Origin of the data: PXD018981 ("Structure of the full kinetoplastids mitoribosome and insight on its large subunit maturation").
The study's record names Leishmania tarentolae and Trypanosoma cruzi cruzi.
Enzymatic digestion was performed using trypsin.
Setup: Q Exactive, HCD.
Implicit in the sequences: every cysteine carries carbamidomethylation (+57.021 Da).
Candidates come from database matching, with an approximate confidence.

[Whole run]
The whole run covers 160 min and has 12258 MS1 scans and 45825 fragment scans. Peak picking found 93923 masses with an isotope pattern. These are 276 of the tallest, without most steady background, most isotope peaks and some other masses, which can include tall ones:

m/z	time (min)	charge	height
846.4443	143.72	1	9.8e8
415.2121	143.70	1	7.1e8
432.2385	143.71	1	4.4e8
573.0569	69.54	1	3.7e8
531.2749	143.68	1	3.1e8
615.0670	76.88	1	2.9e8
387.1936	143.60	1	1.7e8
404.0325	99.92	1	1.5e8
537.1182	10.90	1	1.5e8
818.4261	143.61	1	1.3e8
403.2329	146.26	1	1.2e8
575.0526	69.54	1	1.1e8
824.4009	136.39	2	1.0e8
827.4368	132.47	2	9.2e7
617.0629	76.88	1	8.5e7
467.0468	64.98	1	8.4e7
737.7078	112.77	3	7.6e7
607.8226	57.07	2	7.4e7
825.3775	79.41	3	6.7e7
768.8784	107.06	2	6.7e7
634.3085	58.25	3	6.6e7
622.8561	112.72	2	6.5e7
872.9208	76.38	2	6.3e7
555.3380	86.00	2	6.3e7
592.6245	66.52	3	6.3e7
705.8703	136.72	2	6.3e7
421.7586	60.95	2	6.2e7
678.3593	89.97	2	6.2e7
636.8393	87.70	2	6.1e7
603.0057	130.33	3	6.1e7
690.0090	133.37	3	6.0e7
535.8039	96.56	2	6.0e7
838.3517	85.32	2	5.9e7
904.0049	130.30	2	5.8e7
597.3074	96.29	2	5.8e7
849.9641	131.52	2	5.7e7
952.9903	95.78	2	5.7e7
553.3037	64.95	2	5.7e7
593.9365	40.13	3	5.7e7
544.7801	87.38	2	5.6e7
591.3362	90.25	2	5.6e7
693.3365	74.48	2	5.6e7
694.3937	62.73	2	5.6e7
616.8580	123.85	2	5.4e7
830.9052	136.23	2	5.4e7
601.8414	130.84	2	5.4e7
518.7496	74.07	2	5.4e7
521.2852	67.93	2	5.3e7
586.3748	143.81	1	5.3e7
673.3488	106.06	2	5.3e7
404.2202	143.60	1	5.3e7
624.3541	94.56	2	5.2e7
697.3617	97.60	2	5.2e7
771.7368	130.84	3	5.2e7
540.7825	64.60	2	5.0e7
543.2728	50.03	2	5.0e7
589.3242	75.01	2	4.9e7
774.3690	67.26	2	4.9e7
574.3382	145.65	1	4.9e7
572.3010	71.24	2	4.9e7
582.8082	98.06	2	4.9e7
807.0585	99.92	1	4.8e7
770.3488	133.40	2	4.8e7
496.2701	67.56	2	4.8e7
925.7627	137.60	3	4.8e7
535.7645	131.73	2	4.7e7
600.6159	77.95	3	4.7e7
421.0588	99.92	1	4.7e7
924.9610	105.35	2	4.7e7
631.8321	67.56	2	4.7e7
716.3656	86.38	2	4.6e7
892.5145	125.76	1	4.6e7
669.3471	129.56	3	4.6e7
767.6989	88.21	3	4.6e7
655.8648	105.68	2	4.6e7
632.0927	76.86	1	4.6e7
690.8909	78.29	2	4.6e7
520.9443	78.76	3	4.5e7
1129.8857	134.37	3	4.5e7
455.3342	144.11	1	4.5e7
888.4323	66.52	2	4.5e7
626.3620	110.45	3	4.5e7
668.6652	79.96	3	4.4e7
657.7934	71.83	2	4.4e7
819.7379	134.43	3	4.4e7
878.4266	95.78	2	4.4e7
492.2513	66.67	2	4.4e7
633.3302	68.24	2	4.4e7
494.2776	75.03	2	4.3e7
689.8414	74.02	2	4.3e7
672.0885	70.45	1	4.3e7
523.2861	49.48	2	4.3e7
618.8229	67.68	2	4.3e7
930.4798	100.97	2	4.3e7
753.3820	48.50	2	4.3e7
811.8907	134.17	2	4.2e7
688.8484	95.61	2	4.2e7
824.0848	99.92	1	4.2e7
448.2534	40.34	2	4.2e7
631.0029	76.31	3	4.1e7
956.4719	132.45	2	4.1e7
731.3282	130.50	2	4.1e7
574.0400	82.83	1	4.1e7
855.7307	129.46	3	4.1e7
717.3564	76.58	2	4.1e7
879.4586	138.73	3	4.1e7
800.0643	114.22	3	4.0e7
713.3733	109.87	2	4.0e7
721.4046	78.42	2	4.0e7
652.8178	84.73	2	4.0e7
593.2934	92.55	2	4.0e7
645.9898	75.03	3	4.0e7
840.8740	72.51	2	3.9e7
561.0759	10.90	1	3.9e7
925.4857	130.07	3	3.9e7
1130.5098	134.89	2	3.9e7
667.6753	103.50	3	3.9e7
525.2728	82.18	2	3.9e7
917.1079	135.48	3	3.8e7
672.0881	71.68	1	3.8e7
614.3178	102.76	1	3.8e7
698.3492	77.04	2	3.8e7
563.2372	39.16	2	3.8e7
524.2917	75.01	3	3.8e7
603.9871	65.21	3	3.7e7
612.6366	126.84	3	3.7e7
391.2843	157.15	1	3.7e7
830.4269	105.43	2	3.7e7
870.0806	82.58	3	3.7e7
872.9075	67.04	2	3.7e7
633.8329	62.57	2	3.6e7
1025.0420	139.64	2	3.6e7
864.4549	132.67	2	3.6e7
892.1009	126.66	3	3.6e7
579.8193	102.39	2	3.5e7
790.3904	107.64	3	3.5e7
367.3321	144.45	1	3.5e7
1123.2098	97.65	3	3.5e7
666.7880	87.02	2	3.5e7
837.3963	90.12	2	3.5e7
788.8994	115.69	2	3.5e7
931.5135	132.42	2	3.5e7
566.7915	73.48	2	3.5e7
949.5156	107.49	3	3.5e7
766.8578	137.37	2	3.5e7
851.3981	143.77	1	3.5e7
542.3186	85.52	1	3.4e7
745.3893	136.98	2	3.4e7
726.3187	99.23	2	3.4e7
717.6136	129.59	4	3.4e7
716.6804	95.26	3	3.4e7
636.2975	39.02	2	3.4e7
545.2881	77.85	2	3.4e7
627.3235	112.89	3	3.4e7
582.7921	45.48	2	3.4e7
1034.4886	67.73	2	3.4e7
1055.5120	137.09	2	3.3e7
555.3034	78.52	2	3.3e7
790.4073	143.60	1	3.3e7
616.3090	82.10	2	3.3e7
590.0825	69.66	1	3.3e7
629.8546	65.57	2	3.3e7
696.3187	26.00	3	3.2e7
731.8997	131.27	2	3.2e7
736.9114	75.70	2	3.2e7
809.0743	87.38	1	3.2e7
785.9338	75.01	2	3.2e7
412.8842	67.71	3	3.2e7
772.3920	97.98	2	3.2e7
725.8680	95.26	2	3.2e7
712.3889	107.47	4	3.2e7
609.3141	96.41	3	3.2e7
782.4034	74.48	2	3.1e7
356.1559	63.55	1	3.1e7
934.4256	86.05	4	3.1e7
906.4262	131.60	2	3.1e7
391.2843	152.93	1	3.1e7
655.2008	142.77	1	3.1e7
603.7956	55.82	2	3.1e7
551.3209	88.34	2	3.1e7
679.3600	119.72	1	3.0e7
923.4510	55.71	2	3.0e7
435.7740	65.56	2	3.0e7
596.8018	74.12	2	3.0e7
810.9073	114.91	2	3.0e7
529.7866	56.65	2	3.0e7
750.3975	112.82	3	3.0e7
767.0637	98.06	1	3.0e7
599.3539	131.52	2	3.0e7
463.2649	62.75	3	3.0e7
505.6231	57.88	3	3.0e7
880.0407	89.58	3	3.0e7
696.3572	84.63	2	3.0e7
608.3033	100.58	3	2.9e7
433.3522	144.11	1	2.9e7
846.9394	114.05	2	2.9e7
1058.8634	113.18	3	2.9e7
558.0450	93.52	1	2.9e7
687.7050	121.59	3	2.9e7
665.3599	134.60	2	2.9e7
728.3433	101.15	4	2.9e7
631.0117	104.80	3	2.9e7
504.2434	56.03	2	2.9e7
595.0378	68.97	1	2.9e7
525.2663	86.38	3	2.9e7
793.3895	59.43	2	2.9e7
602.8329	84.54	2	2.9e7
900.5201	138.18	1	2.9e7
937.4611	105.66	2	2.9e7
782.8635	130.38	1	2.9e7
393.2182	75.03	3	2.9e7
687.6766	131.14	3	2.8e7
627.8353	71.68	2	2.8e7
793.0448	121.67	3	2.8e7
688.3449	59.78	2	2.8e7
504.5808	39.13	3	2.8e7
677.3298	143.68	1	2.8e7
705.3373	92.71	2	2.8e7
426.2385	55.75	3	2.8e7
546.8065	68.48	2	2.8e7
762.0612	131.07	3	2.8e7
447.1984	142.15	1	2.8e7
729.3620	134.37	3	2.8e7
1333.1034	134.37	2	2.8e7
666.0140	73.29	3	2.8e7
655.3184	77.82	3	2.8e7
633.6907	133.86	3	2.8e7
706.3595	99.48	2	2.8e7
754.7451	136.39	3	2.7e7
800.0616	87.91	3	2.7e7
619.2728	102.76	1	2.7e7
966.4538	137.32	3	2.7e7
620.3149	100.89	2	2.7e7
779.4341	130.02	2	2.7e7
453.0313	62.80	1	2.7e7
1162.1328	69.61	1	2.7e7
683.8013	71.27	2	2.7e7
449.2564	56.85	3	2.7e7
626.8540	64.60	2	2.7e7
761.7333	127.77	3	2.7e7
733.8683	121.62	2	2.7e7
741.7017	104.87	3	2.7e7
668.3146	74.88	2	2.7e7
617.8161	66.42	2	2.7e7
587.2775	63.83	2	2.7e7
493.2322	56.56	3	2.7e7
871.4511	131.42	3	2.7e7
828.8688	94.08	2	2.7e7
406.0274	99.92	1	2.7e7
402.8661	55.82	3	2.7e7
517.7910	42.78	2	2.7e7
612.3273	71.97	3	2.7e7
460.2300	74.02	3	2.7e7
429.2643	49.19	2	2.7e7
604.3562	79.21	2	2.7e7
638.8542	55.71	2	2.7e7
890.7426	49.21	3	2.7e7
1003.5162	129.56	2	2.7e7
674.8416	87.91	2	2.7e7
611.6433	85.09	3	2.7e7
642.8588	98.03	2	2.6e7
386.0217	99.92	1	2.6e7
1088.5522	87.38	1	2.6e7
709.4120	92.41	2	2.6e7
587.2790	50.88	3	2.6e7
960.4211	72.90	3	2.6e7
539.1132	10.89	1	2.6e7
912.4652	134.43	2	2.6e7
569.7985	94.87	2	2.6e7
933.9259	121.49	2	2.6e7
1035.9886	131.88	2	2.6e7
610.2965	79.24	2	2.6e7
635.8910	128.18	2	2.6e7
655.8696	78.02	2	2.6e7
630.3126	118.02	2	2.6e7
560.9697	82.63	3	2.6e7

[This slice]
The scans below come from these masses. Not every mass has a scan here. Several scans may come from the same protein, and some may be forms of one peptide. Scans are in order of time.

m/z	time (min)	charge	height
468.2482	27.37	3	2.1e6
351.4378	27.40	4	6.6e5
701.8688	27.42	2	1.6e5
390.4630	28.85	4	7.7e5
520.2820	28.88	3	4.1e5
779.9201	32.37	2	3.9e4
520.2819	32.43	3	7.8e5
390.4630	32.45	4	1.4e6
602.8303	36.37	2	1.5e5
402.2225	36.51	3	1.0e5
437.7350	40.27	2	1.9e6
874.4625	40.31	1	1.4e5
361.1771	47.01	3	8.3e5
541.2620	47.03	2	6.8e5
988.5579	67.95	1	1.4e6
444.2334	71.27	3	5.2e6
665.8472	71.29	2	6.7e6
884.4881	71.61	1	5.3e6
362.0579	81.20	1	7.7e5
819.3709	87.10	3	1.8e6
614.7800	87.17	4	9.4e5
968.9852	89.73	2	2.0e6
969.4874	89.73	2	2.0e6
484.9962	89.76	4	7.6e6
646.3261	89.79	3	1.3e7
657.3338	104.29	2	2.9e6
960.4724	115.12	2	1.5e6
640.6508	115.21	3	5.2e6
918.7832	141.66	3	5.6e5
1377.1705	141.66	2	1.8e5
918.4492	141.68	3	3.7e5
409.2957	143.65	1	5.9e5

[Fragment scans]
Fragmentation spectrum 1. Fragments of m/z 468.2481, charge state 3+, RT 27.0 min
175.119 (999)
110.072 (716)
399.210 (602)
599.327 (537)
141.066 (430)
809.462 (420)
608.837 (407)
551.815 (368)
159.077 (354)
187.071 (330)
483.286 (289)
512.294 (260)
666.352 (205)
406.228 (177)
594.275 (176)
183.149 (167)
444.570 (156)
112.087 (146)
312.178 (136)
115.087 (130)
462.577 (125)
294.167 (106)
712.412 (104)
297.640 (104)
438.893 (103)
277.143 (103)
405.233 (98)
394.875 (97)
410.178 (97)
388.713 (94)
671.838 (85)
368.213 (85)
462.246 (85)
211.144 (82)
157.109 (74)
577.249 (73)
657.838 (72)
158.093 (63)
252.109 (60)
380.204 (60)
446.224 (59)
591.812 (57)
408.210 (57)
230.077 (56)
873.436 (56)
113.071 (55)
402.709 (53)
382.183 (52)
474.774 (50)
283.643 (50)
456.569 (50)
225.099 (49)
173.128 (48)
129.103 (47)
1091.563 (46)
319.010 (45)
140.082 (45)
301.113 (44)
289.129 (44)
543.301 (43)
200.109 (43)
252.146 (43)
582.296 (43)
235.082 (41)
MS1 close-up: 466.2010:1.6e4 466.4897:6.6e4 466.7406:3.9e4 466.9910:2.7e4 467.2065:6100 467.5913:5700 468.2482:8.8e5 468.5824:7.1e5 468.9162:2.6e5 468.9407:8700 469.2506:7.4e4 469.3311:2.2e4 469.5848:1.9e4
Rank 1: ADNHRPLSISHR
Estimated confidence: 0.99
Peaks accounted for: 110.07 imm(H); 112.09 imm(R-NH3); 157.11 y1-H2O; 158.09 y1-NH3; 159.08 a2; 175.12 y1; 183.15 int(PL-CO); 187.07 b2; 200.11 y3^2; 211.14 int(PL); 225.10 int(SH); 230.08 int(DN); 252.11 int(NH); 289.13 b5-NH3^2; 294.17 y2-H2O; 297.64 b5^2; 301.11 b3; 312.18 y2; 368.21 y9^3; 382.18 y3-NH3; 399.21 y3; 402.71 b7^2; 405.23 y7^2; 406.23 y10^3; 408.21 int(NHR); 444.57 y11^3; 446.22 b8^2; 462.25 precursor-H2O^3; 462.58 precursor-NH3^3; 474.77 y8-NH3^2; 483.29 y8^2; 512.29 y4; 543.30 y9-NH3^2; 551.82 y9^2; 577.25 b5-NH3; 582.30 y5-NH3; 594.28 b5; 599.33 y5; 608.84 y10^2; 657.84 y11-NH3^2; 666.35 y11^2; 712.41 y6; 809.46 y7; 873.44 b8-H2O; 1091.56 b10

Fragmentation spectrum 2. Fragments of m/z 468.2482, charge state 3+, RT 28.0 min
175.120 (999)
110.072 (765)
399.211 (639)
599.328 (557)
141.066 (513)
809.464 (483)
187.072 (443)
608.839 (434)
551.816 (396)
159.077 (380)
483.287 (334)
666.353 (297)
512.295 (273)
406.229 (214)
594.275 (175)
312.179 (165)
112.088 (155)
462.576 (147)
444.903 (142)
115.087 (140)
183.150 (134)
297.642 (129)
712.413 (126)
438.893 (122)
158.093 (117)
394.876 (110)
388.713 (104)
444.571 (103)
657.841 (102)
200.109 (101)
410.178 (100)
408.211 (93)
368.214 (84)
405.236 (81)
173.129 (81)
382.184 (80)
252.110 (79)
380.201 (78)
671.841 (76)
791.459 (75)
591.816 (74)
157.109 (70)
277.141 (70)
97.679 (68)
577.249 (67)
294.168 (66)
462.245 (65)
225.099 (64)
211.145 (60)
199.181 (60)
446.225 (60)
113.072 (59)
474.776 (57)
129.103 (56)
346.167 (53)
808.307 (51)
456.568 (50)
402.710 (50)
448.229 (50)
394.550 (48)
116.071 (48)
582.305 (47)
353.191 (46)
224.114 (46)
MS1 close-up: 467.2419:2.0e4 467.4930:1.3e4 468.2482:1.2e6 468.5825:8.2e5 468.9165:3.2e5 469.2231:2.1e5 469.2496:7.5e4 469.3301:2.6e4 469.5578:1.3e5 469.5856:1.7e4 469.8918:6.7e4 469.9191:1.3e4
Same precursor as scan 1. Shared peaks include that scan's y7^2, y8^2, y9^2, y9^3, y10^2, y10^3, y11^2 and y11^3.
Rank 1: ADNHRPLSISHR
Estimated confidence: 0.99
Peaks accounted for: 110.07 imm(H); 112.09 imm(R-NH3); 157.11 y1-H2O; 158.09 y1-NH3; 159.08 a2; 175.12 y1; 183.15 int(PL-CO); 187.07 b2; 200.11 y3^2; 211.15 int(PL); 224.11 int(NH-CO); 225.10 int(SH); 252.11 int(NH); 294.17 y2-H2O; 297.64 b5^2; 312.18 y2; 346.17 b6^2; 368.21 y9^3; 382.18 y3-NH3; 399.21 y3; 402.71 b7^2; 405.24 y7^2; 406.23 y10^3; 408.21 int(NHR); 444.57 y11^3; 444.90 y11^3 iso1; 446.23 b8^2; 462.25 precursor-H2O^3; 462.58 precursor-NH3^3; 474.78 y8-NH3^2; 483.29 y8^2; 512.30 y4; 551.82 y9^2; 577.25 b5-NH3; 582.31 y5-NH3; 594.28 b5; 599.33 y5; 608.84 y10^2; 657.84 y11-NH3^2; 666.35 y11^2; 712.41 y6; 791.46 y7-H2O; 809.46 y7

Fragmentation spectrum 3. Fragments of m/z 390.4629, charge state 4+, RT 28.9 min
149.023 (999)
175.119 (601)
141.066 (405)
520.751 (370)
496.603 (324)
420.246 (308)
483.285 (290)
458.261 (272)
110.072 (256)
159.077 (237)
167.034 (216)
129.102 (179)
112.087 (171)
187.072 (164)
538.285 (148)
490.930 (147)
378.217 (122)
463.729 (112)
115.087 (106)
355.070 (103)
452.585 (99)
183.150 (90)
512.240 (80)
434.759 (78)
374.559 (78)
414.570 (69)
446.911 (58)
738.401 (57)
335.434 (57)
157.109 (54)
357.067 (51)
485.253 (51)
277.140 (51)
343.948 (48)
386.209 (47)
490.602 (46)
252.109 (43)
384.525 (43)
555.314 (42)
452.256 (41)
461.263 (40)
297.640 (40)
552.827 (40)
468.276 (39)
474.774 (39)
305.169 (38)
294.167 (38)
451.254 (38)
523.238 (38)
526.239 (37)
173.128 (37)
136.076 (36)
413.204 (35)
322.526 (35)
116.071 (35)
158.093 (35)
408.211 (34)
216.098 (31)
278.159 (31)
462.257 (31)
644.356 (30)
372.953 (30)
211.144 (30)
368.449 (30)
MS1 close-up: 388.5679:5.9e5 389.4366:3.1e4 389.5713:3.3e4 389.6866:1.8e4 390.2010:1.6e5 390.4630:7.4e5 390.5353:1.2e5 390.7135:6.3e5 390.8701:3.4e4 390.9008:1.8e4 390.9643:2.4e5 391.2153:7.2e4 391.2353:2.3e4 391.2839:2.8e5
Compared with scan 2, this peptide measures about 156.10 Da heavier. Shared peaks include that scan's b2, b5^2 and y1. Moved by the same mass, divided by the ion's charge: scan 2's y2 to 468.28 (y3 here), y3 to 555.31 (y4 here), y3^2 to 278.16 (y4^2 here), y7^2 to 483.29 (y8^2 here), y9^3 to 420.25 (y10^3 here).
Rank 1: ADNHRPLSISHRR
Estimated confidence: 0.99
Peaks accounted for: 110.07 imm(H); 112.09 imm(R-NH3); 157.11 y1-H2O; 158.09 y1-NH3; 159.08 a2; 175.12 y1; 183.15 int(PL-CO); 187.07 b2; 211.14 int(PL); 252.11 int(NH); 278.16 y4^2; 294.17 int(HR); 297.64 b5^2; 322.53 y8^3; 343.95 y11^4; 374.56 y9^3; 378.22 y6^2; 386.21 precursor-NH3^4; 408.21 int(NHR); 420.25 y10^3; 434.76 y7^2; 451.25 y3-NH3; 458.26 y11^3; 468.28 y3; 474.77 y8-NH3^2; 483.29 y8^2; 496.60 y12^3; 523.24 int(DNHR); 538.29 y4-NH3; 552.83 y9-NH3^2; 555.31 y4; 738.40 y6-NH3

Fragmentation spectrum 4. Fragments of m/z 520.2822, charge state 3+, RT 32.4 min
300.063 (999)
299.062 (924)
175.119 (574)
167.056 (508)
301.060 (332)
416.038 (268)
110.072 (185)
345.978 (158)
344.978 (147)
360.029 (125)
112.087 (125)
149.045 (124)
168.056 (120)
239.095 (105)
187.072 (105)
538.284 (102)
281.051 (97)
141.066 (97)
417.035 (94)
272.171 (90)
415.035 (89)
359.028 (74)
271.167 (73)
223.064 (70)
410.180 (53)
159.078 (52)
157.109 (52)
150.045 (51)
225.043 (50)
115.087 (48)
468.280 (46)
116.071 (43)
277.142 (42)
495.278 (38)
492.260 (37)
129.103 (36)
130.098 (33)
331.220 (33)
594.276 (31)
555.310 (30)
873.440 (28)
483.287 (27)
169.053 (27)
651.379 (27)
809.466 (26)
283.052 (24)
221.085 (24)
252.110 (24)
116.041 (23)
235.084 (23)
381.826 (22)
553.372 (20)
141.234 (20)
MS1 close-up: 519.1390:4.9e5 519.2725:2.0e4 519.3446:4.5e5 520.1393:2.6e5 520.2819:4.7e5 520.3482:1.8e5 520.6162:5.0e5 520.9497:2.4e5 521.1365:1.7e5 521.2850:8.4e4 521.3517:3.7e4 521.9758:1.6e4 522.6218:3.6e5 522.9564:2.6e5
The same neutral mass as scan 3, at another charge, but 4 min later. Shared peaks include scan 3's b2, y1, y3, y4 and y8^2.
Rank 1: ADNHRPLSISHRR
Estimated confidence: 0.99
Peaks accounted for: 110.07 imm(H); 112.09 imm(R-NH3); 157.11 y1-H2O; 159.08 a2; 175.12 y1; 187.07 b2; 331.22 y2; 468.28 y3; 483.29 y8^2; 538.28 y4-NH3; 555.31 y4; 594.28 b5; 873.44 b8-H2O

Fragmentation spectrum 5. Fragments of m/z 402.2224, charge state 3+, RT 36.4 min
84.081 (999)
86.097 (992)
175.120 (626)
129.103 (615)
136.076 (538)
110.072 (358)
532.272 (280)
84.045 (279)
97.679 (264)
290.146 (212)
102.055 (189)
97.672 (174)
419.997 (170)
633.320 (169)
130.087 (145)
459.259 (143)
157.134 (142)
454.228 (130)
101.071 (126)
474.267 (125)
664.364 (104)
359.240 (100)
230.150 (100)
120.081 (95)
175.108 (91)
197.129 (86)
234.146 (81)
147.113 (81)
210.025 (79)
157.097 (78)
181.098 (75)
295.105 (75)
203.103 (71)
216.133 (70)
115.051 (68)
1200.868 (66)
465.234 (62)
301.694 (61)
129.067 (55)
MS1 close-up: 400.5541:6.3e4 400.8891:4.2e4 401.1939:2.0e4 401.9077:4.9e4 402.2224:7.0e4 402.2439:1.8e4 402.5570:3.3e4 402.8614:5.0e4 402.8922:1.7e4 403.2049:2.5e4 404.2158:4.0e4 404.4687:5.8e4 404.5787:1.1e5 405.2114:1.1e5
Rank 1: TTKQITEIDR
Estimated confidence: 0.99
Peaks accounted for: 84.05 imm(E-H2O); 84.08 imm(K-NH3); 86.10 imm(L/I); 101.07 imm(Q); 102.06 imm(E); 157.10 b3-H2O^2; 175.11 a2; 175.12 y1; 203.10 b2; 290.15 y2; 459.26 b4; 532.27 y4; 633.32 y5

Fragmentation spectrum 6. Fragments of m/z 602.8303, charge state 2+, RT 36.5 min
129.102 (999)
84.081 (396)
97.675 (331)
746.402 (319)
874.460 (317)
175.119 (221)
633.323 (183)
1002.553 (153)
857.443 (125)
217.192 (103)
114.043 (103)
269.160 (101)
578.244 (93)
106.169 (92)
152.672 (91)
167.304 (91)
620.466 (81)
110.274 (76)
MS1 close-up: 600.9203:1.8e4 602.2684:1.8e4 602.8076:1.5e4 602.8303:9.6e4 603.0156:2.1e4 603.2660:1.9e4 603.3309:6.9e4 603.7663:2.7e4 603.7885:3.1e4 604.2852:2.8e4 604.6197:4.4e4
Rank 1: TTKQITEIDR
Estimated confidence: 0.99
Peaks accounted for: 84.08 imm(K-NH3); 175.12 y1; 633.32 y5; 746.40 y6; 857.44 y7-NH3; 874.46 y7; 1002.55 y8

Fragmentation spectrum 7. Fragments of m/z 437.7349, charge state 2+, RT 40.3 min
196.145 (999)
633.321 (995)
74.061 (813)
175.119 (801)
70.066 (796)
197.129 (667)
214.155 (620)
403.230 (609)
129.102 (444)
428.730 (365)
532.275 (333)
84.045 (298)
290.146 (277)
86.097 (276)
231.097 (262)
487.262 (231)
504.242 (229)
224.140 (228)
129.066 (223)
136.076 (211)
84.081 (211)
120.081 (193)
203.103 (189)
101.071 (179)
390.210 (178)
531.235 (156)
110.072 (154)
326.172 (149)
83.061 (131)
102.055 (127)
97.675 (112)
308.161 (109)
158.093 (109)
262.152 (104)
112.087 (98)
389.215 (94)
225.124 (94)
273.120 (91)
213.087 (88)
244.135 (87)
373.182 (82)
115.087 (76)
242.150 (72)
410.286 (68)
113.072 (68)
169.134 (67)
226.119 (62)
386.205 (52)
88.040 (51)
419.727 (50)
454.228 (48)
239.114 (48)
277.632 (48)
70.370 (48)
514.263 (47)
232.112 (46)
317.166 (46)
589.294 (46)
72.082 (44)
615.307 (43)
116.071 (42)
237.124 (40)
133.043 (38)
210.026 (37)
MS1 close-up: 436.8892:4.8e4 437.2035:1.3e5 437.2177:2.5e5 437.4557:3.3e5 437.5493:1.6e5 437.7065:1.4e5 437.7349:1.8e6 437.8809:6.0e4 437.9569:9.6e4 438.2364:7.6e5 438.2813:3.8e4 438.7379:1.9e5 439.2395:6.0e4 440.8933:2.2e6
Compared with scan 5, the neutral mass is about 330.19 Da lighter. Recurring here: that scan's y1, y2, y4 and y5.
Rank 1: QITEIDR
Estimated confidence: 0.99
Peaks accounted for: 74.06 imm(T); 84.05 imm(E-H2O); 86.10 imm(L/I); 88.04 imm(D); 101.07 a1; 102.06 imm(E); 112.09 imm(R-NH3); 158.09 y1-NH3; 175.12 y1; 203.10 int(TE-CO); 213.09 int(TE-H2O); 214.16 a2; 224.14 b2-H2O; 225.12 b2-NH3; 231.10 int(TE); 242.15 b2; 273.12 y2-NH3; 290.15 y2; 308.16 y5-H2O^2; 317.17 y5^2; 326.17 b3-NH3; 386.21 y3-NH3; 403.23 y3; 428.73 precursor-H2O^2; 454.23 b4-H2O; 514.26 y4-H2O; 532.28 y4; 615.31 y5-H2O; 633.32 y5

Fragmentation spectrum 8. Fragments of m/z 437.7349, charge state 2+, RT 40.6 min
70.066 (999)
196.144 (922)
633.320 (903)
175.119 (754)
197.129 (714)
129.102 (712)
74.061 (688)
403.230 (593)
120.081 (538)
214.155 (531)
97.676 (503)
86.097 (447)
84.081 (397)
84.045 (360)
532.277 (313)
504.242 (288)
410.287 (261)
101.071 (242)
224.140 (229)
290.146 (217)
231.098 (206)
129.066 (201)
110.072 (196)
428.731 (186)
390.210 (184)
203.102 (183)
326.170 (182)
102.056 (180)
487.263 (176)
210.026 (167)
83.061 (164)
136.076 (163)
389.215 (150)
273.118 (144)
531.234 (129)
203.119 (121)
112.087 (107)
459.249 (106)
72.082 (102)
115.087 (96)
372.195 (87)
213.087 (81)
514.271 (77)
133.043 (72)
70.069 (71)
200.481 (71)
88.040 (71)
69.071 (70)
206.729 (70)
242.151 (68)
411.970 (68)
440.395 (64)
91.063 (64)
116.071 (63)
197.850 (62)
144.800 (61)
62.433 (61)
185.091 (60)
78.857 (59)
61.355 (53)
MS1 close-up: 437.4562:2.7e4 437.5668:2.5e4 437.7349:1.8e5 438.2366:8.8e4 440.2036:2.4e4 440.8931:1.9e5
Same precursor as scan 7 and at about the same time. The peaks in common include that scan's b2, y1, y2, y3, y4 and y5.
Rank 1: QITEIDR
Estimated confidence: 0.99
Peaks accounted for: 74.06 imm(T); 84.05 imm(E-H2O); 86.10 imm(L/I); 88.04 imm(D); 101.07 a1; 102.06 imm(E); 112.09 imm(R-NH3); 175.12 y1; 214.16 a2; 224.14 b2-H2O; 242.15 b2; 273.12 y2-NH3; 290.15 y2; 326.17 b3-NH3; 403.23 y3; 428.73 precursor-H2O^2; 532.28 y4; 633.32 y5

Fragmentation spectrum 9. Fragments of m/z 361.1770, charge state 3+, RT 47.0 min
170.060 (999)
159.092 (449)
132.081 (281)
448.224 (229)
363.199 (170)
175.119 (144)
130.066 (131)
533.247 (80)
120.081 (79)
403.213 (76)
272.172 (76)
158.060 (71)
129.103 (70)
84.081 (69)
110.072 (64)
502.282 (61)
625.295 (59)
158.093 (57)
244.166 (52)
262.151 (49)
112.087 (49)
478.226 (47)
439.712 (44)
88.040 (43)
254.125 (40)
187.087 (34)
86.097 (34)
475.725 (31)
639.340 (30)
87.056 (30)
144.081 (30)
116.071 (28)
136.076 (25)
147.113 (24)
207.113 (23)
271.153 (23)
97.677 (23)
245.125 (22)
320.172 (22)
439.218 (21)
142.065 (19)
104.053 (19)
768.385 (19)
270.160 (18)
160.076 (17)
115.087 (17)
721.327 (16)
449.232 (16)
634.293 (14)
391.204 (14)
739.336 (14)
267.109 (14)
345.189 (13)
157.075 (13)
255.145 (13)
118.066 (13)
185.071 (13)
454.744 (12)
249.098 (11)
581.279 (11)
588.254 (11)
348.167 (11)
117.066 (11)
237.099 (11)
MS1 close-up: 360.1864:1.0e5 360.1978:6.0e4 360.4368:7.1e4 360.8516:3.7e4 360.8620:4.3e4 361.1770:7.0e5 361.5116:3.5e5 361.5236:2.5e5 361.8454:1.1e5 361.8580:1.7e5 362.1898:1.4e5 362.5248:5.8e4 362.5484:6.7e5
Rank 1: WNRFDTSR
Estimated confidence: 0.99
Peaks accounted for: 87.06 imm(N); 88.04 imm(D); 112.09 imm(R-NH3); 120.08 imm(F); 158.09 y1-NH3; 159.09 imm(W); 175.12 y1; 245.13 y2-NH3; 262.15 y2; 345.19 y3-H2O; 363.20 y3; 391.20 y6^2; 439.22 b3-H2O; 439.71 y7-NH3^2; 448.22 y7^2; 478.23 y4; 533.25 int(NRFD); 625.30 y5
Likely also present: WKEHVMPR, charge 3, m/z 361.52; its peaks: 272.17 y2; 403.21 y3; 502.28 y4; 639.34 y5; 768.39 y6

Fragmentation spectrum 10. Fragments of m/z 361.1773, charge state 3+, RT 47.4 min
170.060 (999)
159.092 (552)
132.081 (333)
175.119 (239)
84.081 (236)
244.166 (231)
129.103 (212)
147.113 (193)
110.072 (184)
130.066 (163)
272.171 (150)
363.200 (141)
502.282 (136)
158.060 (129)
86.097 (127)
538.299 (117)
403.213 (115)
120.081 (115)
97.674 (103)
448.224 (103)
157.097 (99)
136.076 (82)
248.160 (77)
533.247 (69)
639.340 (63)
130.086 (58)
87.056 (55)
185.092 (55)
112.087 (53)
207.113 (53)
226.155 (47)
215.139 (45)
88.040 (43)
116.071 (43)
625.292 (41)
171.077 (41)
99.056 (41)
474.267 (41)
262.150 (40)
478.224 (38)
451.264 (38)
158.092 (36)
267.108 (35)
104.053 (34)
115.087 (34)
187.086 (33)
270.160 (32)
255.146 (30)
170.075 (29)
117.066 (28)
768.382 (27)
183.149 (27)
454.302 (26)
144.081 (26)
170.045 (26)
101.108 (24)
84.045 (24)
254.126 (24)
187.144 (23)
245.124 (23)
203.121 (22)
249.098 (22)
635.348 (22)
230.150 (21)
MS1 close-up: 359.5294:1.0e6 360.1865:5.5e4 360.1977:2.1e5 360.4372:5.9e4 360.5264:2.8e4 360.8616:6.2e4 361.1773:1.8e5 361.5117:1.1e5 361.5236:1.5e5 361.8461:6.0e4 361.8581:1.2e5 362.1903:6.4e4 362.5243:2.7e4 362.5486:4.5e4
The same precursor as scan 9 and at about the same time. Recurring here: that scan's y1, y2, y3, y4, y5 and y7^2.
Rank 1: WNRFDTSR
Estimated confidence: 0.99
Peaks accounted for: 87.06 imm(N); 88.04 imm(D); 112.09 imm(R-NH3); 120.08 imm(F); 158.09 y1-NH3; 159.09 imm(W); 175.12 y1; 245.12 y2-NH3; 262.15 y2; 363.20 y3; 448.22 y7^2; 478.22 y4; 533.25 int(NRFD); 625.29 y5

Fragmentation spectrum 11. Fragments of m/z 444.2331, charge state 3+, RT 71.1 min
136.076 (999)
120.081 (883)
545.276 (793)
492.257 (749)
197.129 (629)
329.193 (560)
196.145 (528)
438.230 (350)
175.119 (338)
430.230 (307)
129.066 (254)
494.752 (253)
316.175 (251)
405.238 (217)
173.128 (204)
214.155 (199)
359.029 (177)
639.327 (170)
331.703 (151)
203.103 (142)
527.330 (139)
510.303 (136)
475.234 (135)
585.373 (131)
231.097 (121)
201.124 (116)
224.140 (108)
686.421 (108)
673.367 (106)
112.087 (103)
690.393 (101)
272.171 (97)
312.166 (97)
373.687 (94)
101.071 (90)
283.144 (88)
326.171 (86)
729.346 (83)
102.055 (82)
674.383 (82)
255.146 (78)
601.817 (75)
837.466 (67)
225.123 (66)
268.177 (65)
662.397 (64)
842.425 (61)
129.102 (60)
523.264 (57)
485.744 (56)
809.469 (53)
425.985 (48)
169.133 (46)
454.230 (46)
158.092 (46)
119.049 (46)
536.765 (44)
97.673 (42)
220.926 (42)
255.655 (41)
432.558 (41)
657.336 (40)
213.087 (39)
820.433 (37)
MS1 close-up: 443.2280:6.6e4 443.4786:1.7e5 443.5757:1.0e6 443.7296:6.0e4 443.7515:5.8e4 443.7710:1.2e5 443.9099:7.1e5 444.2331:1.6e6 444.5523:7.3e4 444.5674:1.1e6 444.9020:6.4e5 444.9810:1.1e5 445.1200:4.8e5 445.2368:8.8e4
Rank 1: QITEIDRWNR
Estimated confidence: 0.99
Peaks accounted for: 101.07 a1; 102.06 imm(E); 112.09 imm(R-NH3); 158.09 y1-NH3; 175.12 y1; 214.16 a2; 224.14 b2-H2O; 225.12 b2-NH3; 316.18 y4^2; 326.17 b3-NH3; 373.69 y5^2; 430.23 y6^2; 438.23 precursor-H2O^3; 454.23 b4-H2O; 485.74 y7-H2O^2; 494.75 y7^2; 536.77 y8-NH3^2; 545.28 y8^2; 601.82 y9^2; 729.35 y5-NH3; 842.43 y6-NH3
Likely also present: KRLEYFYGPR, charge 3, m/z 443.58; its peaks: 272.17 y2; 329.19 y3; 492.26 y4; 527.33 b4; 639.33 y5; 690.39 b5; 837.47 b6

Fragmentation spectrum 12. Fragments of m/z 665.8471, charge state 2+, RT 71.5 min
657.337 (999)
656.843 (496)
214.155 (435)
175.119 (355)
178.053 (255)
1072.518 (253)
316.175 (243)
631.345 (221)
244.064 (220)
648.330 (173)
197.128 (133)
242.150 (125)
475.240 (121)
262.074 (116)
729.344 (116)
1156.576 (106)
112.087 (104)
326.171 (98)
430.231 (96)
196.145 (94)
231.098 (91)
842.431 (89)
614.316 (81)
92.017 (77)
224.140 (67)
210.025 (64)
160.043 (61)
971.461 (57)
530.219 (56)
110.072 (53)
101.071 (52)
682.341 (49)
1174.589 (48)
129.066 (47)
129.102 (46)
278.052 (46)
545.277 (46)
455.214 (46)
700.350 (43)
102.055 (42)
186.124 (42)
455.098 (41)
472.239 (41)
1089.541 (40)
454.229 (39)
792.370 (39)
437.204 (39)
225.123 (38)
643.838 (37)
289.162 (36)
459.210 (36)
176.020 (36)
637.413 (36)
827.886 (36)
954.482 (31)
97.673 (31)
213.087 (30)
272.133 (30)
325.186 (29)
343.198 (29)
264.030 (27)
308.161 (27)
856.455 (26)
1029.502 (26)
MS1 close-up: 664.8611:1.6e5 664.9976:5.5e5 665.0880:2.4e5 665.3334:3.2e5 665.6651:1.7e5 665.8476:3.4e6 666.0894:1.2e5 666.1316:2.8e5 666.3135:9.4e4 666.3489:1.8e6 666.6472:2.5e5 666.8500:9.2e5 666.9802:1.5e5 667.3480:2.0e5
The same neutral mass as scan 11, at another charge and at about the same time. Shared peaks include that scan's y1, y6^2 and y8^2.
Rank 1: QITEIDRWNR
Estimated confidence: 0.99
Peaks accounted for: 101.07 a1; 102.06 imm(E); 112.09 imm(R-NH3); 175.12 y1; 213.09 int(TE-H2O); 214.16 a2; 224.14 b2-H2O; 225.12 b2-NH3; 231.10 int(TE); 242.15 b2; 272.13 y2-NH3; 289.16 y2; 325.19 b3-H2O; 326.17 b3-NH3; 343.20 b3; 430.23 y6^2; 454.23 b4-H2O; 455.21 b4-NH3; 459.21 int(TEID); 472.24 b4; 475.24 y3; 545.28 y8^2; 614.32 y4-NH3; 631.35 y4; 656.84 precursor-H2O^2; 657.34 precursor-NH3^2; 682.34 b6-H2O; 700.35 b6; 729.34 y5-NH3; 842.43 y6-NH3; 856.46 b7; 971.46 y7-NH3; 1072.52 y8-NH3; 1089.54 y8; 1156.58 b9

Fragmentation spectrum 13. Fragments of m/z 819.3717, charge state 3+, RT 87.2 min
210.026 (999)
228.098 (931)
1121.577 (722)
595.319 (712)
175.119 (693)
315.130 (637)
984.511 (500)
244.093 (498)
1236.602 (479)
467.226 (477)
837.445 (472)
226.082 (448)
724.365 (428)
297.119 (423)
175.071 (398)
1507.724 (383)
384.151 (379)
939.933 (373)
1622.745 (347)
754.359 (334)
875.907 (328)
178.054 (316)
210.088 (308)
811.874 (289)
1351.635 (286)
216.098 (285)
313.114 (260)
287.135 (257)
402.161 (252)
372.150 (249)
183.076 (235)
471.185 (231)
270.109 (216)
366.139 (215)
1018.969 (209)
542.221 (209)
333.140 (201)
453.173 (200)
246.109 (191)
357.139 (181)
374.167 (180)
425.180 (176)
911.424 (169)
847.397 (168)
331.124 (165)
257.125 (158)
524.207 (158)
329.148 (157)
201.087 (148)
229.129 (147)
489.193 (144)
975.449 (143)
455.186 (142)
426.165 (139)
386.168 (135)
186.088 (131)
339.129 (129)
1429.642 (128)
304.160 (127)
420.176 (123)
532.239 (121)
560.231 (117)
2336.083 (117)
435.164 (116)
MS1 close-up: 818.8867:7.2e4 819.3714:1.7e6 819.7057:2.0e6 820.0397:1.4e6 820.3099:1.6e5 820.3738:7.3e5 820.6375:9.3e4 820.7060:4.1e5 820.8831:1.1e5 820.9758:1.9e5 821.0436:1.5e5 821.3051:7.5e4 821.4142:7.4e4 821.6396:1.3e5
Rank 1: ASSSSSAGAGAN(deam)GVDDHFLEKYER
Estimated confidence: 0.99
Peaks accounted for: 175.07 int(SS); 175.12 y1; 186.09 int(GAG); 216.10 int(SAG); 228.10 b3-H2O; 244.09 int(GAN(deam)); 246.11 b3; 257.13 int(AGAG); 287.14 y2-NH3; 304.16 y2; 315.13 b4-H2O; 333.14 b4; 402.16 b5-H2O; 420.18 b5; 467.23 y3; 489.19 b6-H2O; 560.23 b7-H2O; 595.32 y4; 724.37 y5; 754.36 y12^2; 811.87 y13^2; 837.45 y6; 847.40 y14^2; 875.91 y15^2; 911.42 y16^2; 939.93 y17^2; 975.45 y18^2; 984.51 y7; 1018.97 y19^2; 1121.58 y8; 1236.60 y9; 1351.64 y10; 1507.72 y12; 1622.75 y13

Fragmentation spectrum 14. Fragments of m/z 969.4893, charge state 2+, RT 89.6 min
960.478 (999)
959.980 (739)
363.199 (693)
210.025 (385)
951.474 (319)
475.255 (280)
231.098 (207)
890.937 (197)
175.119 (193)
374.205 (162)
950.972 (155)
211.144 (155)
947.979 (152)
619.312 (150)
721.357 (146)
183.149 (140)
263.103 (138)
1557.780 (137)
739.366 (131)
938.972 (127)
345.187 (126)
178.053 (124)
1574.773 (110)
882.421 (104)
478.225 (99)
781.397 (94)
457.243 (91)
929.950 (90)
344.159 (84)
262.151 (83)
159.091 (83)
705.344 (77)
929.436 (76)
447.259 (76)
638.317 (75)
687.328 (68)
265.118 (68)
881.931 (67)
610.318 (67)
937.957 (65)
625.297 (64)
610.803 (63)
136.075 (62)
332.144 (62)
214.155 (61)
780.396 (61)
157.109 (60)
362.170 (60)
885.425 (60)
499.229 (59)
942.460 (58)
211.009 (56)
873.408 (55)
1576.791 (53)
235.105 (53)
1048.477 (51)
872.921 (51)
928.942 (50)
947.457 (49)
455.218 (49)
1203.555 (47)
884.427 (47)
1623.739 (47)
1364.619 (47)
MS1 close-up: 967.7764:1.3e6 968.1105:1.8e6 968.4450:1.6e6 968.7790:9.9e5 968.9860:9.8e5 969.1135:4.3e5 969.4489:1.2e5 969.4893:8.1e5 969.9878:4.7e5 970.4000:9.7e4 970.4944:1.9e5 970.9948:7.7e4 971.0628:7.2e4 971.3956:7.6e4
Rank 1: QITEIDRWNRFDTSR with an M+1 precursor
Estimated confidence: 0.99
Peaks accounted for: 157.11 y1-H2O; 159.09 imm(W); 175.12 y1; 214.16 a2; 231.10 int(TE); 262.15 y2; 263.10 int(FD); 345.19 y3-H2O; 363.20 y3; 455.22 b4-NH3; 478.23 y4; 610.80 y9-NH3^2; 619.31 y9^2; 625.30 y5; 781.40 y6; 872.92 b14-H2O^2; 881.93 b14^2; 959.98 precursor-H2O^2; 960.48 precursor-NH3^2; 1574.77 b12

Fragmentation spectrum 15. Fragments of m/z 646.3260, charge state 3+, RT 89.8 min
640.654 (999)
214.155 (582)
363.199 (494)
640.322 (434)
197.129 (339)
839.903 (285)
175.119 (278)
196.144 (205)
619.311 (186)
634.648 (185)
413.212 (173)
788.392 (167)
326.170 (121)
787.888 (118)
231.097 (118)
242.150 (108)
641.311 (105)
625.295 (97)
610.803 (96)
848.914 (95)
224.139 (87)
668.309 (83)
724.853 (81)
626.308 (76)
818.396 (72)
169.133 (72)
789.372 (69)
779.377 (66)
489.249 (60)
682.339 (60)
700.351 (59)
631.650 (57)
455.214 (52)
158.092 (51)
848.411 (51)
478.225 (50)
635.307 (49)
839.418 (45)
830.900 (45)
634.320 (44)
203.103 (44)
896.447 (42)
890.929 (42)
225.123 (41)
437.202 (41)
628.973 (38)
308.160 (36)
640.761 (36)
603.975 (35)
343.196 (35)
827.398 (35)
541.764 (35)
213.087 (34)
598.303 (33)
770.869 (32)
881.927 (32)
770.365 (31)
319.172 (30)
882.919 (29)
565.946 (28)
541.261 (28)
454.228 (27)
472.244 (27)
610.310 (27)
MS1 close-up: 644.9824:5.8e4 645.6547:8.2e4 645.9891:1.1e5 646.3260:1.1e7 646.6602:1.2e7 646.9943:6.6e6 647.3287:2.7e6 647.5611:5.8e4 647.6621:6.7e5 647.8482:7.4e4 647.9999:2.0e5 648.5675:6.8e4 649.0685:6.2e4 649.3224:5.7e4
Against scan 12, the neutral mass is about 606.28 Da heavier. Shared peaks include that scan's b2, b3, b4, b6 and y1. Shifted by that mass, divided by the ion's charge: scan 12's y8^2 to 848.41 (y13^2 here).
Rank 1: QITEIDRWNRFDTSR
Estimated confidence: 0.99
Peaks accounted for: 158.09 y1-NH3; 175.12 y1; 203.10 int(TE-CO); 213.09 int(TE-H2O); 214.16 a2; 224.14 b2-H2O; 225.12 b2-NH3; 231.10 int(TE); 242.15 b2; 326.17 b3-NH3; 343.20 b3; 363.20 y3; 454.23 b4-H2O; 455.21 b4-NH3; 472.24 b4; 478.23 y4; 541.26 y8^2; 541.76 y8^2 iso1; 565.95 y13^3; 610.31 y9-H2O^2; 610.80 y9-NH3^2; 619.31 y9^2; 625.30 y5; 640.32 precursor-H2O^3; 640.65 precursor-NH3^3; 668.31 y10-NH3^2; 682.34 b6-H2O; 700.35 b6; 724.85 y11-NH3^2; 779.38 b12-NH3^2; 787.89 b12^2; 788.39 b12^2 iso1; 789.37 y12-NH3^2; 839.42 b7-NH3; 839.90 y13-NH3^2; 848.41 y13^2; 848.91 y13^2 iso1; 881.93 b14^2; 896.45 y14-NH3^2

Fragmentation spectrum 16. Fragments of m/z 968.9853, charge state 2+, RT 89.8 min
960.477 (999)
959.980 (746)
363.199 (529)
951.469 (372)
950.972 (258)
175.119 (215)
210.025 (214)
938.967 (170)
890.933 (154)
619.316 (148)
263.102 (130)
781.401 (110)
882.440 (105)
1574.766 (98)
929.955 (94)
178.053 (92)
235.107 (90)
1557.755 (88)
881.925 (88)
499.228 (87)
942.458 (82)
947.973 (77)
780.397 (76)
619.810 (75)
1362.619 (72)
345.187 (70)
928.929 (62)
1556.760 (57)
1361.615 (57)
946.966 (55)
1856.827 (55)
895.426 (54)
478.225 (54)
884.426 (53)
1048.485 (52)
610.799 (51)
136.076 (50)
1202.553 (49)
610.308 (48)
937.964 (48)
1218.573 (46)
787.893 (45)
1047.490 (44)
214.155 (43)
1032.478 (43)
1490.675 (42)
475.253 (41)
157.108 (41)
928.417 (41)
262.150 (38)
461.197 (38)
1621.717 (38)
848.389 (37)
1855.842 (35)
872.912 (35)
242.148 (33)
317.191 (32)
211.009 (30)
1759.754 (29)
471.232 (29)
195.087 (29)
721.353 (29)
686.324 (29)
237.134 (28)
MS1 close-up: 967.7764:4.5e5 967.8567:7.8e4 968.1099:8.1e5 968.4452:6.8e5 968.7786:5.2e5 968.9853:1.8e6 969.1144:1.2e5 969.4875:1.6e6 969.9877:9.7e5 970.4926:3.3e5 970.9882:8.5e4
Same neutral mass as scan 15, in a different charge state and at about the same time. Shared peaks include scan 15's b2, b12^2, b14^2, y1, y3, y4 and y9^2.
Rank 1: QITEIDRWNRFDTSR
Estimated confidence: 0.99
Peaks accounted for: 157.11 y1-H2O; 175.12 y1; 214.16 a2; 242.15 b2; 262.15 y2; 345.19 y3-H2O; 363.20 y3; 461.20 y4-NH3; 478.23 y4; 610.31 y9-H2O^2; 610.80 y9-NH3^2; 619.32 y9^2; 781.40 y6; 787.89 b12^2; 872.91 b14-H2O^2; 881.93 b14^2; 895.43 y7; 959.98 precursor-H2O^2; 960.48 precursor-NH3^2; 1556.76 b12-H2O; 1557.76 b12-NH3; 1574.77 b12
Likely also present: DFVHGGSIAYPHMQGSGGAHDSYAAAAAR, charge 3, m/z 967.78; its peaks: 263.10 b2; 317.19 y3; 499.23 b4; 780.40 y8; 884.43 b9; 1032.48 y10; 1047.49 b10; 1361.62 y15

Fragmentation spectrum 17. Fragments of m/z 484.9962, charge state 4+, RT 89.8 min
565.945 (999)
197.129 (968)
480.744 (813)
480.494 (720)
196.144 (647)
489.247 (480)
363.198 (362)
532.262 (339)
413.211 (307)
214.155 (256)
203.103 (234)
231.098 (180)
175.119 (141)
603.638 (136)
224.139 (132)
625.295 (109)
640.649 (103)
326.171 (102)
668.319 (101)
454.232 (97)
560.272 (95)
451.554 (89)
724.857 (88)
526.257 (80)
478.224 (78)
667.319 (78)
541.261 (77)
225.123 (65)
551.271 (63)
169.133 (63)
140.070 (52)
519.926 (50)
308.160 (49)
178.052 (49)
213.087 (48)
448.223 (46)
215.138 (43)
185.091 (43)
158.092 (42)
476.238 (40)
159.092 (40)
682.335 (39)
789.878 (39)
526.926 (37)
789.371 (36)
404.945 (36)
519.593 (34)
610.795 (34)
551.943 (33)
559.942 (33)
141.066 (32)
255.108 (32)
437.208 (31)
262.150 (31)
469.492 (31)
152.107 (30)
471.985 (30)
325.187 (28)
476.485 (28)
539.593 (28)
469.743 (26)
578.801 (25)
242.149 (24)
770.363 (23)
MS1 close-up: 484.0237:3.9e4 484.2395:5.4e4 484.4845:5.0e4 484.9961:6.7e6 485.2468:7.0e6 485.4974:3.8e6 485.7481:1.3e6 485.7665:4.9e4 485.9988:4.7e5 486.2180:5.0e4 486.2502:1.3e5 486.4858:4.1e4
Same neutral mass as scan 16, at another charge and at about the same time. The peaks in common include scan 16's b2, y1, y2, y3 and y4.
Rank 1: QITEIDRWNRFDTSR
Estimated confidence: 0.99
Peaks accounted for: 158.09 y1-NH3; 159.09 imm(W); 175.12 y1; 197.13 int(IT-H2O); 203.10 int(TE-CO); 213.09 int(TE-H2O); 214.16 a2; 215.14 int(IT); 224.14 b2-H2O; 225.12 b2-NH3; 231.10 int(TE); 242.15 b2; 262.15 y2; 325.19 b3-H2O; 326.17 b3-NH3; 363.20 y3; 413.21 y9^3; 448.22 y7^2; 451.55 y10^3; 454.23 b4-H2O; 478.22 y4; 480.49 precursor-H2O^4; 480.74 precursor-NH3^4; 489.25 y11^3; 532.26 y12^3; 541.26 y8^2; 565.95 y13^3; 603.64 y14^3; 610.80 y9-NH3^2; 625.30 y5; 668.32 y10-NH3^2; 682.34 b6-H2O; 724.86 y11-NH3^2; 789.37 y12-NH3^2; 789.88 y12-NH3^2 iso1

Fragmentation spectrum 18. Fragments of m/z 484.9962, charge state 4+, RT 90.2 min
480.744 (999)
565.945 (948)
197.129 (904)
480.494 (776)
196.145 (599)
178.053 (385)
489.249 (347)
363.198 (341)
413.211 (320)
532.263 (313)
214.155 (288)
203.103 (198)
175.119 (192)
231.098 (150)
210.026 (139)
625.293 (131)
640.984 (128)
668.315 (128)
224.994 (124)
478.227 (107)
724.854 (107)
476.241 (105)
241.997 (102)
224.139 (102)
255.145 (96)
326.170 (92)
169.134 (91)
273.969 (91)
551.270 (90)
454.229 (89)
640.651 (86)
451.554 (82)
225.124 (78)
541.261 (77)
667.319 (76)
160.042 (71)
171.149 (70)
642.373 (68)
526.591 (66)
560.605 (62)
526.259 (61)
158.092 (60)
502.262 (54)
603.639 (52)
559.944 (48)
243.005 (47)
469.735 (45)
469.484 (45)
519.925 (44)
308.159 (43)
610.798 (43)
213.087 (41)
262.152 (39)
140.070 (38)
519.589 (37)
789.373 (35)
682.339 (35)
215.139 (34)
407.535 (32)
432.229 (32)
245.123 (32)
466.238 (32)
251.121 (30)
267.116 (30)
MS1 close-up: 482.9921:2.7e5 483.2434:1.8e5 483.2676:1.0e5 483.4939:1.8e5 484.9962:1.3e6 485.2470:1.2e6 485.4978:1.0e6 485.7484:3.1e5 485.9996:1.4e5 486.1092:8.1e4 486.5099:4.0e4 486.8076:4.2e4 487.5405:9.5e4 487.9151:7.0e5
Same precursor as scan 17 and at about the same time. Recurring here: scan 17's y5, y8^2, y9^3, y10^3, y11^3, y12^3, y13^3 and y14^3.
Rank 1: QITEIDRWNRFDTSR
Estimated confidence: 0.99
Peaks accounted for: 158.09 y1-NH3; 175.12 y1; 197.13 int(IT-H2O); 203.10 int(TE-CO); 213.09 int(TE-H2O); 214.16 a2; 215.14 int(IT); 224.14 b2-H2O; 225.12 b2-NH3; 231.10 int(TE); 245.12 y2-NH3; 262.15 y2; 326.17 b3-NH3; 363.20 y3; 413.21 y9^3; 451.55 y10^3; 454.23 b4-H2O; 478.23 y4; 480.49 precursor-H2O^4; 480.74 precursor-NH3^4; 489.25 y11^3; 532.26 y12^3; 541.26 y8^2; 565.95 y13^3; 603.64 y14^3; 610.80 y9-NH3^2; 625.29 y5; 668.32 y10-NH3^2; 682.34 b6-H2O; 724.85 y11-NH3^2; 789.37 y12-NH3^2

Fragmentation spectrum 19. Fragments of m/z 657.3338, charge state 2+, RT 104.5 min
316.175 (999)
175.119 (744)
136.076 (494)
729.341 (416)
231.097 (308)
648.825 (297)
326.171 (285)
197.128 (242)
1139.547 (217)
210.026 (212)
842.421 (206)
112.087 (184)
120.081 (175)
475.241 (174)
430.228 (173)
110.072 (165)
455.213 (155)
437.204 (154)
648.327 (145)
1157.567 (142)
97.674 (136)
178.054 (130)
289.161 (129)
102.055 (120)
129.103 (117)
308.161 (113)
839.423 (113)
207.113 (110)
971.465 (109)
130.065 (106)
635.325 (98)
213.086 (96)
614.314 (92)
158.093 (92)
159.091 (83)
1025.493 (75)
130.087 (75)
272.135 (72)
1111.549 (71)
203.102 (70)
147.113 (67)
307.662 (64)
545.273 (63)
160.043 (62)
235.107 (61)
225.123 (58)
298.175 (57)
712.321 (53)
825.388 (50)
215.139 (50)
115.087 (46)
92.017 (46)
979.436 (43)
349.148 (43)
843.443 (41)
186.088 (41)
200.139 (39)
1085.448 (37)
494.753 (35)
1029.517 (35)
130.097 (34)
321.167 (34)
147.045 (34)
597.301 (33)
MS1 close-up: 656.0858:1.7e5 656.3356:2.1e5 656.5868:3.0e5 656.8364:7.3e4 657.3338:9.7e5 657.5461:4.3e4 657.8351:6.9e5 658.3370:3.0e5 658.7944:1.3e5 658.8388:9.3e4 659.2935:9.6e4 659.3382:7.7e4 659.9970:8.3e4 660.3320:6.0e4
Compared with scan 11, the neutral mass is about 17.02 Da lighter. The peaks in common include scan 11's y1, y6^2, y7^2 and y8^2.
Rank 1: (pyro)-QITEIDRWNR
Estimated confidence: 0.99
Peaks accounted for: 102.06 imm(E); 112.09 imm(R-NH3); 158.09 y1-NH3; 159.09 imm(W); 175.12 y1; 197.13 a2; 203.10 int(TE-CO); 207.11 b2-H2O; 213.09 int(TE-H2O); 215.14 int(IT); 225.12 b2; 231.10 int(TE); 272.14 y2-NH3; 289.16 y2; 298.18 a3; 308.16 b3-H2O; 326.17 b3; 430.23 y6^2; 437.20 b4-H2O; 455.21 b4; 475.24 y3; 494.75 y7^2; 545.27 y8^2; 614.31 y4-NH3; 648.33 precursor-H2O^2; 648.83 precursor-NH3^2; 729.34 y5-NH3; 839.42 b7; 842.42 y6-NH3; 971.47 y7-NH3; 1025.49 b8; 1111.55 a9; 1139.55 b9

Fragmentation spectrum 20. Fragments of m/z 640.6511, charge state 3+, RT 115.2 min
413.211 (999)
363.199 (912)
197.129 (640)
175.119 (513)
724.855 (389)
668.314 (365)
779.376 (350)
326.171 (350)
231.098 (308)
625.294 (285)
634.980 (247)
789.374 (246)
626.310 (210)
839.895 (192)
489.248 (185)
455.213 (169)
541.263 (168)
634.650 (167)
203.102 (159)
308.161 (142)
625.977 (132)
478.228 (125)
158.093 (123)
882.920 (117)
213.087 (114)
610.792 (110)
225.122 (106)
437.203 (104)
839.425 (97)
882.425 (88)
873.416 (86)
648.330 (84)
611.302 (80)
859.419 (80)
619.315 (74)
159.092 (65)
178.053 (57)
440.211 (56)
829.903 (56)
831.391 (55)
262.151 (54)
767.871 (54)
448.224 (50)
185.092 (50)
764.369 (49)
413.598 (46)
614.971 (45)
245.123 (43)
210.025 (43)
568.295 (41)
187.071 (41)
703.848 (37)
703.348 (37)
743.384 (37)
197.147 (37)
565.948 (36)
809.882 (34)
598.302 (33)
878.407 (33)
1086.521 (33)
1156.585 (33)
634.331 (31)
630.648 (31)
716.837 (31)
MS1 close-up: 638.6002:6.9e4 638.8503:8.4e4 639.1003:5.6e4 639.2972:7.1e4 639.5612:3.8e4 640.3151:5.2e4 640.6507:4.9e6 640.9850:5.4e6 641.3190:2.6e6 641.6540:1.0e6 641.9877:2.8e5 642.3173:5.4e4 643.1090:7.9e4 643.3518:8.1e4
Relative to scan 17, the neutral mass is about 17.02 Da lighter. Shared peaks include that scan's y1, y2, y3, y4, y5, y7^2, y8^2 and y13^3. Moved by the same mass: scan 17's b2 to 225.12.
Rank 1: (pyro)-QITEIDRWNRFDTSR
Estimated confidence: 0.99
Peaks accounted for: 158.09 y1-NH3; 159.09 imm(W); 175.12 y1; 197.13 a2; 203.10 int(TE-CO); 213.09 int(TE-H2O); 225.12 b2; 231.10 int(TE); 245.12 y2-NH3; 262.15 y2; 308.16 b3-H2O; 326.17 b3; 363.20 y3; 437.20 b4-H2O; 448.22 y7^2; 455.21 b4; 478.23 y4; 541.26 y8^2; 565.95 y13^3; 568.30 b5; 619.32 y9^2; 625.29 y5; 634.65 precursor-H2O^3; 634.98 precursor-NH3^3; 648.33 b10^2; 668.31 y10-NH3^2; 724.86 y11-NH3^2; 764.37 y6-NH3; 779.38 b12^2; 789.37 y12-NH3^2; 829.90 b13^2; 839.43 b7; 839.90 y13-NH3^2; 873.42 b14^2; 878.41 y7-NH3

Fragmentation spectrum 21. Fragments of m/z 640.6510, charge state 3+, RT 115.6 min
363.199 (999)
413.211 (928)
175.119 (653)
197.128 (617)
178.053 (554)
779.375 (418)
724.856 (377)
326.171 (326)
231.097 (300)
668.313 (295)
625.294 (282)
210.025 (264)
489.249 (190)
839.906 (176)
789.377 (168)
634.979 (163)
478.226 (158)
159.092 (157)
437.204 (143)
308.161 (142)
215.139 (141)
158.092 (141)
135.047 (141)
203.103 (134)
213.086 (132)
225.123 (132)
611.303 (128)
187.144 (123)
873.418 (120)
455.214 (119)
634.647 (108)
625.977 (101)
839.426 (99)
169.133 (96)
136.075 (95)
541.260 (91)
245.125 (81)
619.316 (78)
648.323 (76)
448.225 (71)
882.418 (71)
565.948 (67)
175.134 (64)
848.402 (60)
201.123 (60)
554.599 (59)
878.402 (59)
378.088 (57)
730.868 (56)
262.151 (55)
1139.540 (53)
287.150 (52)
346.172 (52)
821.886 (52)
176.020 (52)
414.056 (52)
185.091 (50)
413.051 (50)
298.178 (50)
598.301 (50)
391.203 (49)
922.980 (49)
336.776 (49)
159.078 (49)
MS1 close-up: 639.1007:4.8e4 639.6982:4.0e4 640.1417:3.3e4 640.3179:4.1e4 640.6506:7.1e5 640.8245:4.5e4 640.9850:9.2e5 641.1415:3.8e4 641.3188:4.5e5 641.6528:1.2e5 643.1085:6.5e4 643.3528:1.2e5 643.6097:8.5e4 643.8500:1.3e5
Same precursor as scan 20 and at about the same time. Shared peaks include scan 20's y2, y3, y4, y5, y7^2, y8^2, y9^2 and y13^3.
Rank 1: (pyro)-QITEIDRWNRFDTSR
Estimated confidence: 0.99
Peaks accounted for: 158.09 y1-NH3; 159.09 imm(W); 175.12 y1; 187.14 int(IT-CO); 197.13 a2; 203.10 int(TE-CO); 213.09 int(TE-H2O); 215.14 int(IT); 225.12 b2; 231.10 int(TE); 245.13 y2-NH3; 262.15 y2; 298.18 a3; 308.16 b3-H2O; 326.17 b3; 346.17 y3-NH3; 363.20 y3; 391.20 y6^2; 437.20 b4-H2O; 448.23 y7^2; 455.21 b4; 478.23 y4; 541.26 y8^2; 565.95 y13^3; 619.32 y9^2; 625.29 y5; 634.65 precursor-H2O^3; 634.98 precursor-NH3^3; 648.32 b10^2; 668.31 y10-NH3^2; 724.86 y11-NH3^2; 779.38 b12^2; 789.38 y12-NH3^2; 839.43 b7; 839.91 y13-NH3^2; 873.42 b14^2; 1139.54 b9

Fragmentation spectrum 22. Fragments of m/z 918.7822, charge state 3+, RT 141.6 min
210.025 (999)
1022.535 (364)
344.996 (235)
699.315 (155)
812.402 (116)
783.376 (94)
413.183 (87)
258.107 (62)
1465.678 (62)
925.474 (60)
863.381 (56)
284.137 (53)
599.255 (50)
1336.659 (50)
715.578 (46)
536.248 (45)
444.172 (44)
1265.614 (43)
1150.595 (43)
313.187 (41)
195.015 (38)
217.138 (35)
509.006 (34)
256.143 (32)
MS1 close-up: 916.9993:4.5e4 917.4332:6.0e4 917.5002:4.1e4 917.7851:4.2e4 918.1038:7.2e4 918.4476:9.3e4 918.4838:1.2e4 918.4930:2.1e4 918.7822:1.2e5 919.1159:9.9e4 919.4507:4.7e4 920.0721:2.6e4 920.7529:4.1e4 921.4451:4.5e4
Rank 1: YTPWEWIAIQEADQPIIYETMR with an M+1 precursor
Estimated confidence: 0.90
Peaks accounted for: 313.19 int(AIQ); 413.18 int(PWE); 444.17 int(QEAD); 536.25 y4; 699.32 y5; 812.40 y6; 863.38 b6; 925.47 y7; 1022.54 y8; 1150.60 y9; 1265.61 y10; 1336.66 y11; 1465.68 y12

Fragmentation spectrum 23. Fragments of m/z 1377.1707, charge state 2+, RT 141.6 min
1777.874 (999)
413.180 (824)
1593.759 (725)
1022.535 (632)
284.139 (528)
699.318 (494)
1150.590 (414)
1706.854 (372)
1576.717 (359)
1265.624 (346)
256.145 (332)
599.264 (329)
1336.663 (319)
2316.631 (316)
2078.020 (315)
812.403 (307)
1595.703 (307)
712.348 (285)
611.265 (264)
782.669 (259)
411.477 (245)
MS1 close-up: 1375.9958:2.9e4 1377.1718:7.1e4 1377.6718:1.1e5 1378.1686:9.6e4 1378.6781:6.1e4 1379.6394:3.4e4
Rank 1: YTPWEWIAIQEADQPIIYETMR
Estimated confidence: 0.90
Peaks accounted for: 256.15 int(PW-CO); 284.14 int(PW); 413.18 int(PWE); 599.26 int(PWEW); 699.32 y5; 712.35 int(PWEWI); 812.40 y6; 1022.54 y8; 1150.59 y9; 1265.62 y10; 1336.66 y11; 1576.72 y13-NH3; 1593.76 y13; 1706.85 y14; 1777.87 y15

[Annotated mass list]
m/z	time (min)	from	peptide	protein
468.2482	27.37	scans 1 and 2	ADNHRPLSISHR	Uncharacterized protein (A0A640KKQ5)
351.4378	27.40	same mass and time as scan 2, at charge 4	ADNHRPLSISHR	Uncharacterized protein (A0A640KKQ5)
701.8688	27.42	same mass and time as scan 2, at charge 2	ADNHRPLSISHR	Uncharacterized protein (A0A640KKQ5)
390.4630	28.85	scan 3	ADNHRPLSISHRR	Uncharacterized protein (A0A640KKQ5)
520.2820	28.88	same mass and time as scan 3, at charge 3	ADNHRPLSISHRR	Uncharacterized protein (A0A640KKQ5)
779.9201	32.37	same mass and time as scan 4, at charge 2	ADNHRPLSISHRR	Uncharacterized protein (A0A640KKQ5)
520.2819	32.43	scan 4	ADNHRPLSISHRR	Uncharacterized protein (A0A640KKQ5)
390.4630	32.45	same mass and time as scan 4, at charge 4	ADNHRPLSISHRR	Uncharacterized protein (A0A640KKQ5)
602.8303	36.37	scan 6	TTKQITEIDR	Uncharacterized protein (A0A640KKQ5)
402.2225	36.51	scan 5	TTKQITEIDR	Uncharacterized protein (A0A640KKQ5)
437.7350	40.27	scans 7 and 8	QITEIDR	Uncharacterized protein (A0A640KKQ5)
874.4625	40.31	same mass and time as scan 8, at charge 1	QITEIDR	Uncharacterized protein (A0A640KKQ5)
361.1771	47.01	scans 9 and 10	WNRFDTSR	Uncharacterized protein (A0A640KKQ5)
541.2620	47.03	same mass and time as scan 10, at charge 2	WNRFDTSR	Uncharacterized protein (A0A640KKQ5)
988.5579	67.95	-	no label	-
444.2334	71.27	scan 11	QITEIDRWNR	Uncharacterized protein (A0A640KKQ5)
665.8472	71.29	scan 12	QITEIDRWNR	Uncharacterized protein (A0A640KKQ5)
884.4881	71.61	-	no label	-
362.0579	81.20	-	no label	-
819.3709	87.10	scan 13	ASSSSSAGAGAN(deam)GVDDHFLEKYER	Uncharacterized protein (A0A640KKQ5)
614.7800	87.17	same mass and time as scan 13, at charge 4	ASSSSSAGAGAN(deam)GVDDHFLEKYER	Uncharacterized protein (A0A640KKQ5)
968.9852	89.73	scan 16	QITEIDRWNRFDTSR	Uncharacterized protein (A0A640KKQ5)
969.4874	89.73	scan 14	QITEIDRWNRFDTSR with an M+1 precursor	Uncharacterized protein (A0A640KKQ5)
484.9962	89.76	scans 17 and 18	QITEIDRWNRFDTSR	Uncharacterized protein (A0A640KKQ5)
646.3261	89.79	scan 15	QITEIDRWNRFDTSR	Uncharacterized protein (A0A640KKQ5)
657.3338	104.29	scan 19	(pyro)-QITEIDRWNR	Uncharacterized protein (A0A640KKQ5)
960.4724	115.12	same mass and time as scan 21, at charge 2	(pyro)-QITEIDRWNRFDTSR	Uncharacterized protein (A0A640KKQ5)
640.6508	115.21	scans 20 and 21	(pyro)-QITEIDRWNRFDTSR	Uncharacterized protein (A0A640KKQ5)
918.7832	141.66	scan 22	YTPWEWIAIQEADQPIIYETMR with an M+1 precursor	Uncharacterized protein (A0A640KKQ5)
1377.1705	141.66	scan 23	YTPWEWIAIQEADQPIIYETMR	Uncharacterized protein (A0A640KKQ5)
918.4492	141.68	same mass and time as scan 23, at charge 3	YTPWEWIAIQEADQPIIYETMR	Uncharacterized protein (A0A640KKQ5)
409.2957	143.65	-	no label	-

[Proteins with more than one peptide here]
- Scans 1, 2, 3, 4, 5, 6, 7, 8, 9, 10, 11, 12, 13, 14, 15, 16, 17, 18, 19, 20, 21, 22 and 23: 9 peptides of Uncharacterized protein (LtaPh_2719700, A0A640KKQ5). These scans cover residues 1033-1056, 1069-1099 and 1110-1131 of its 1249 residues.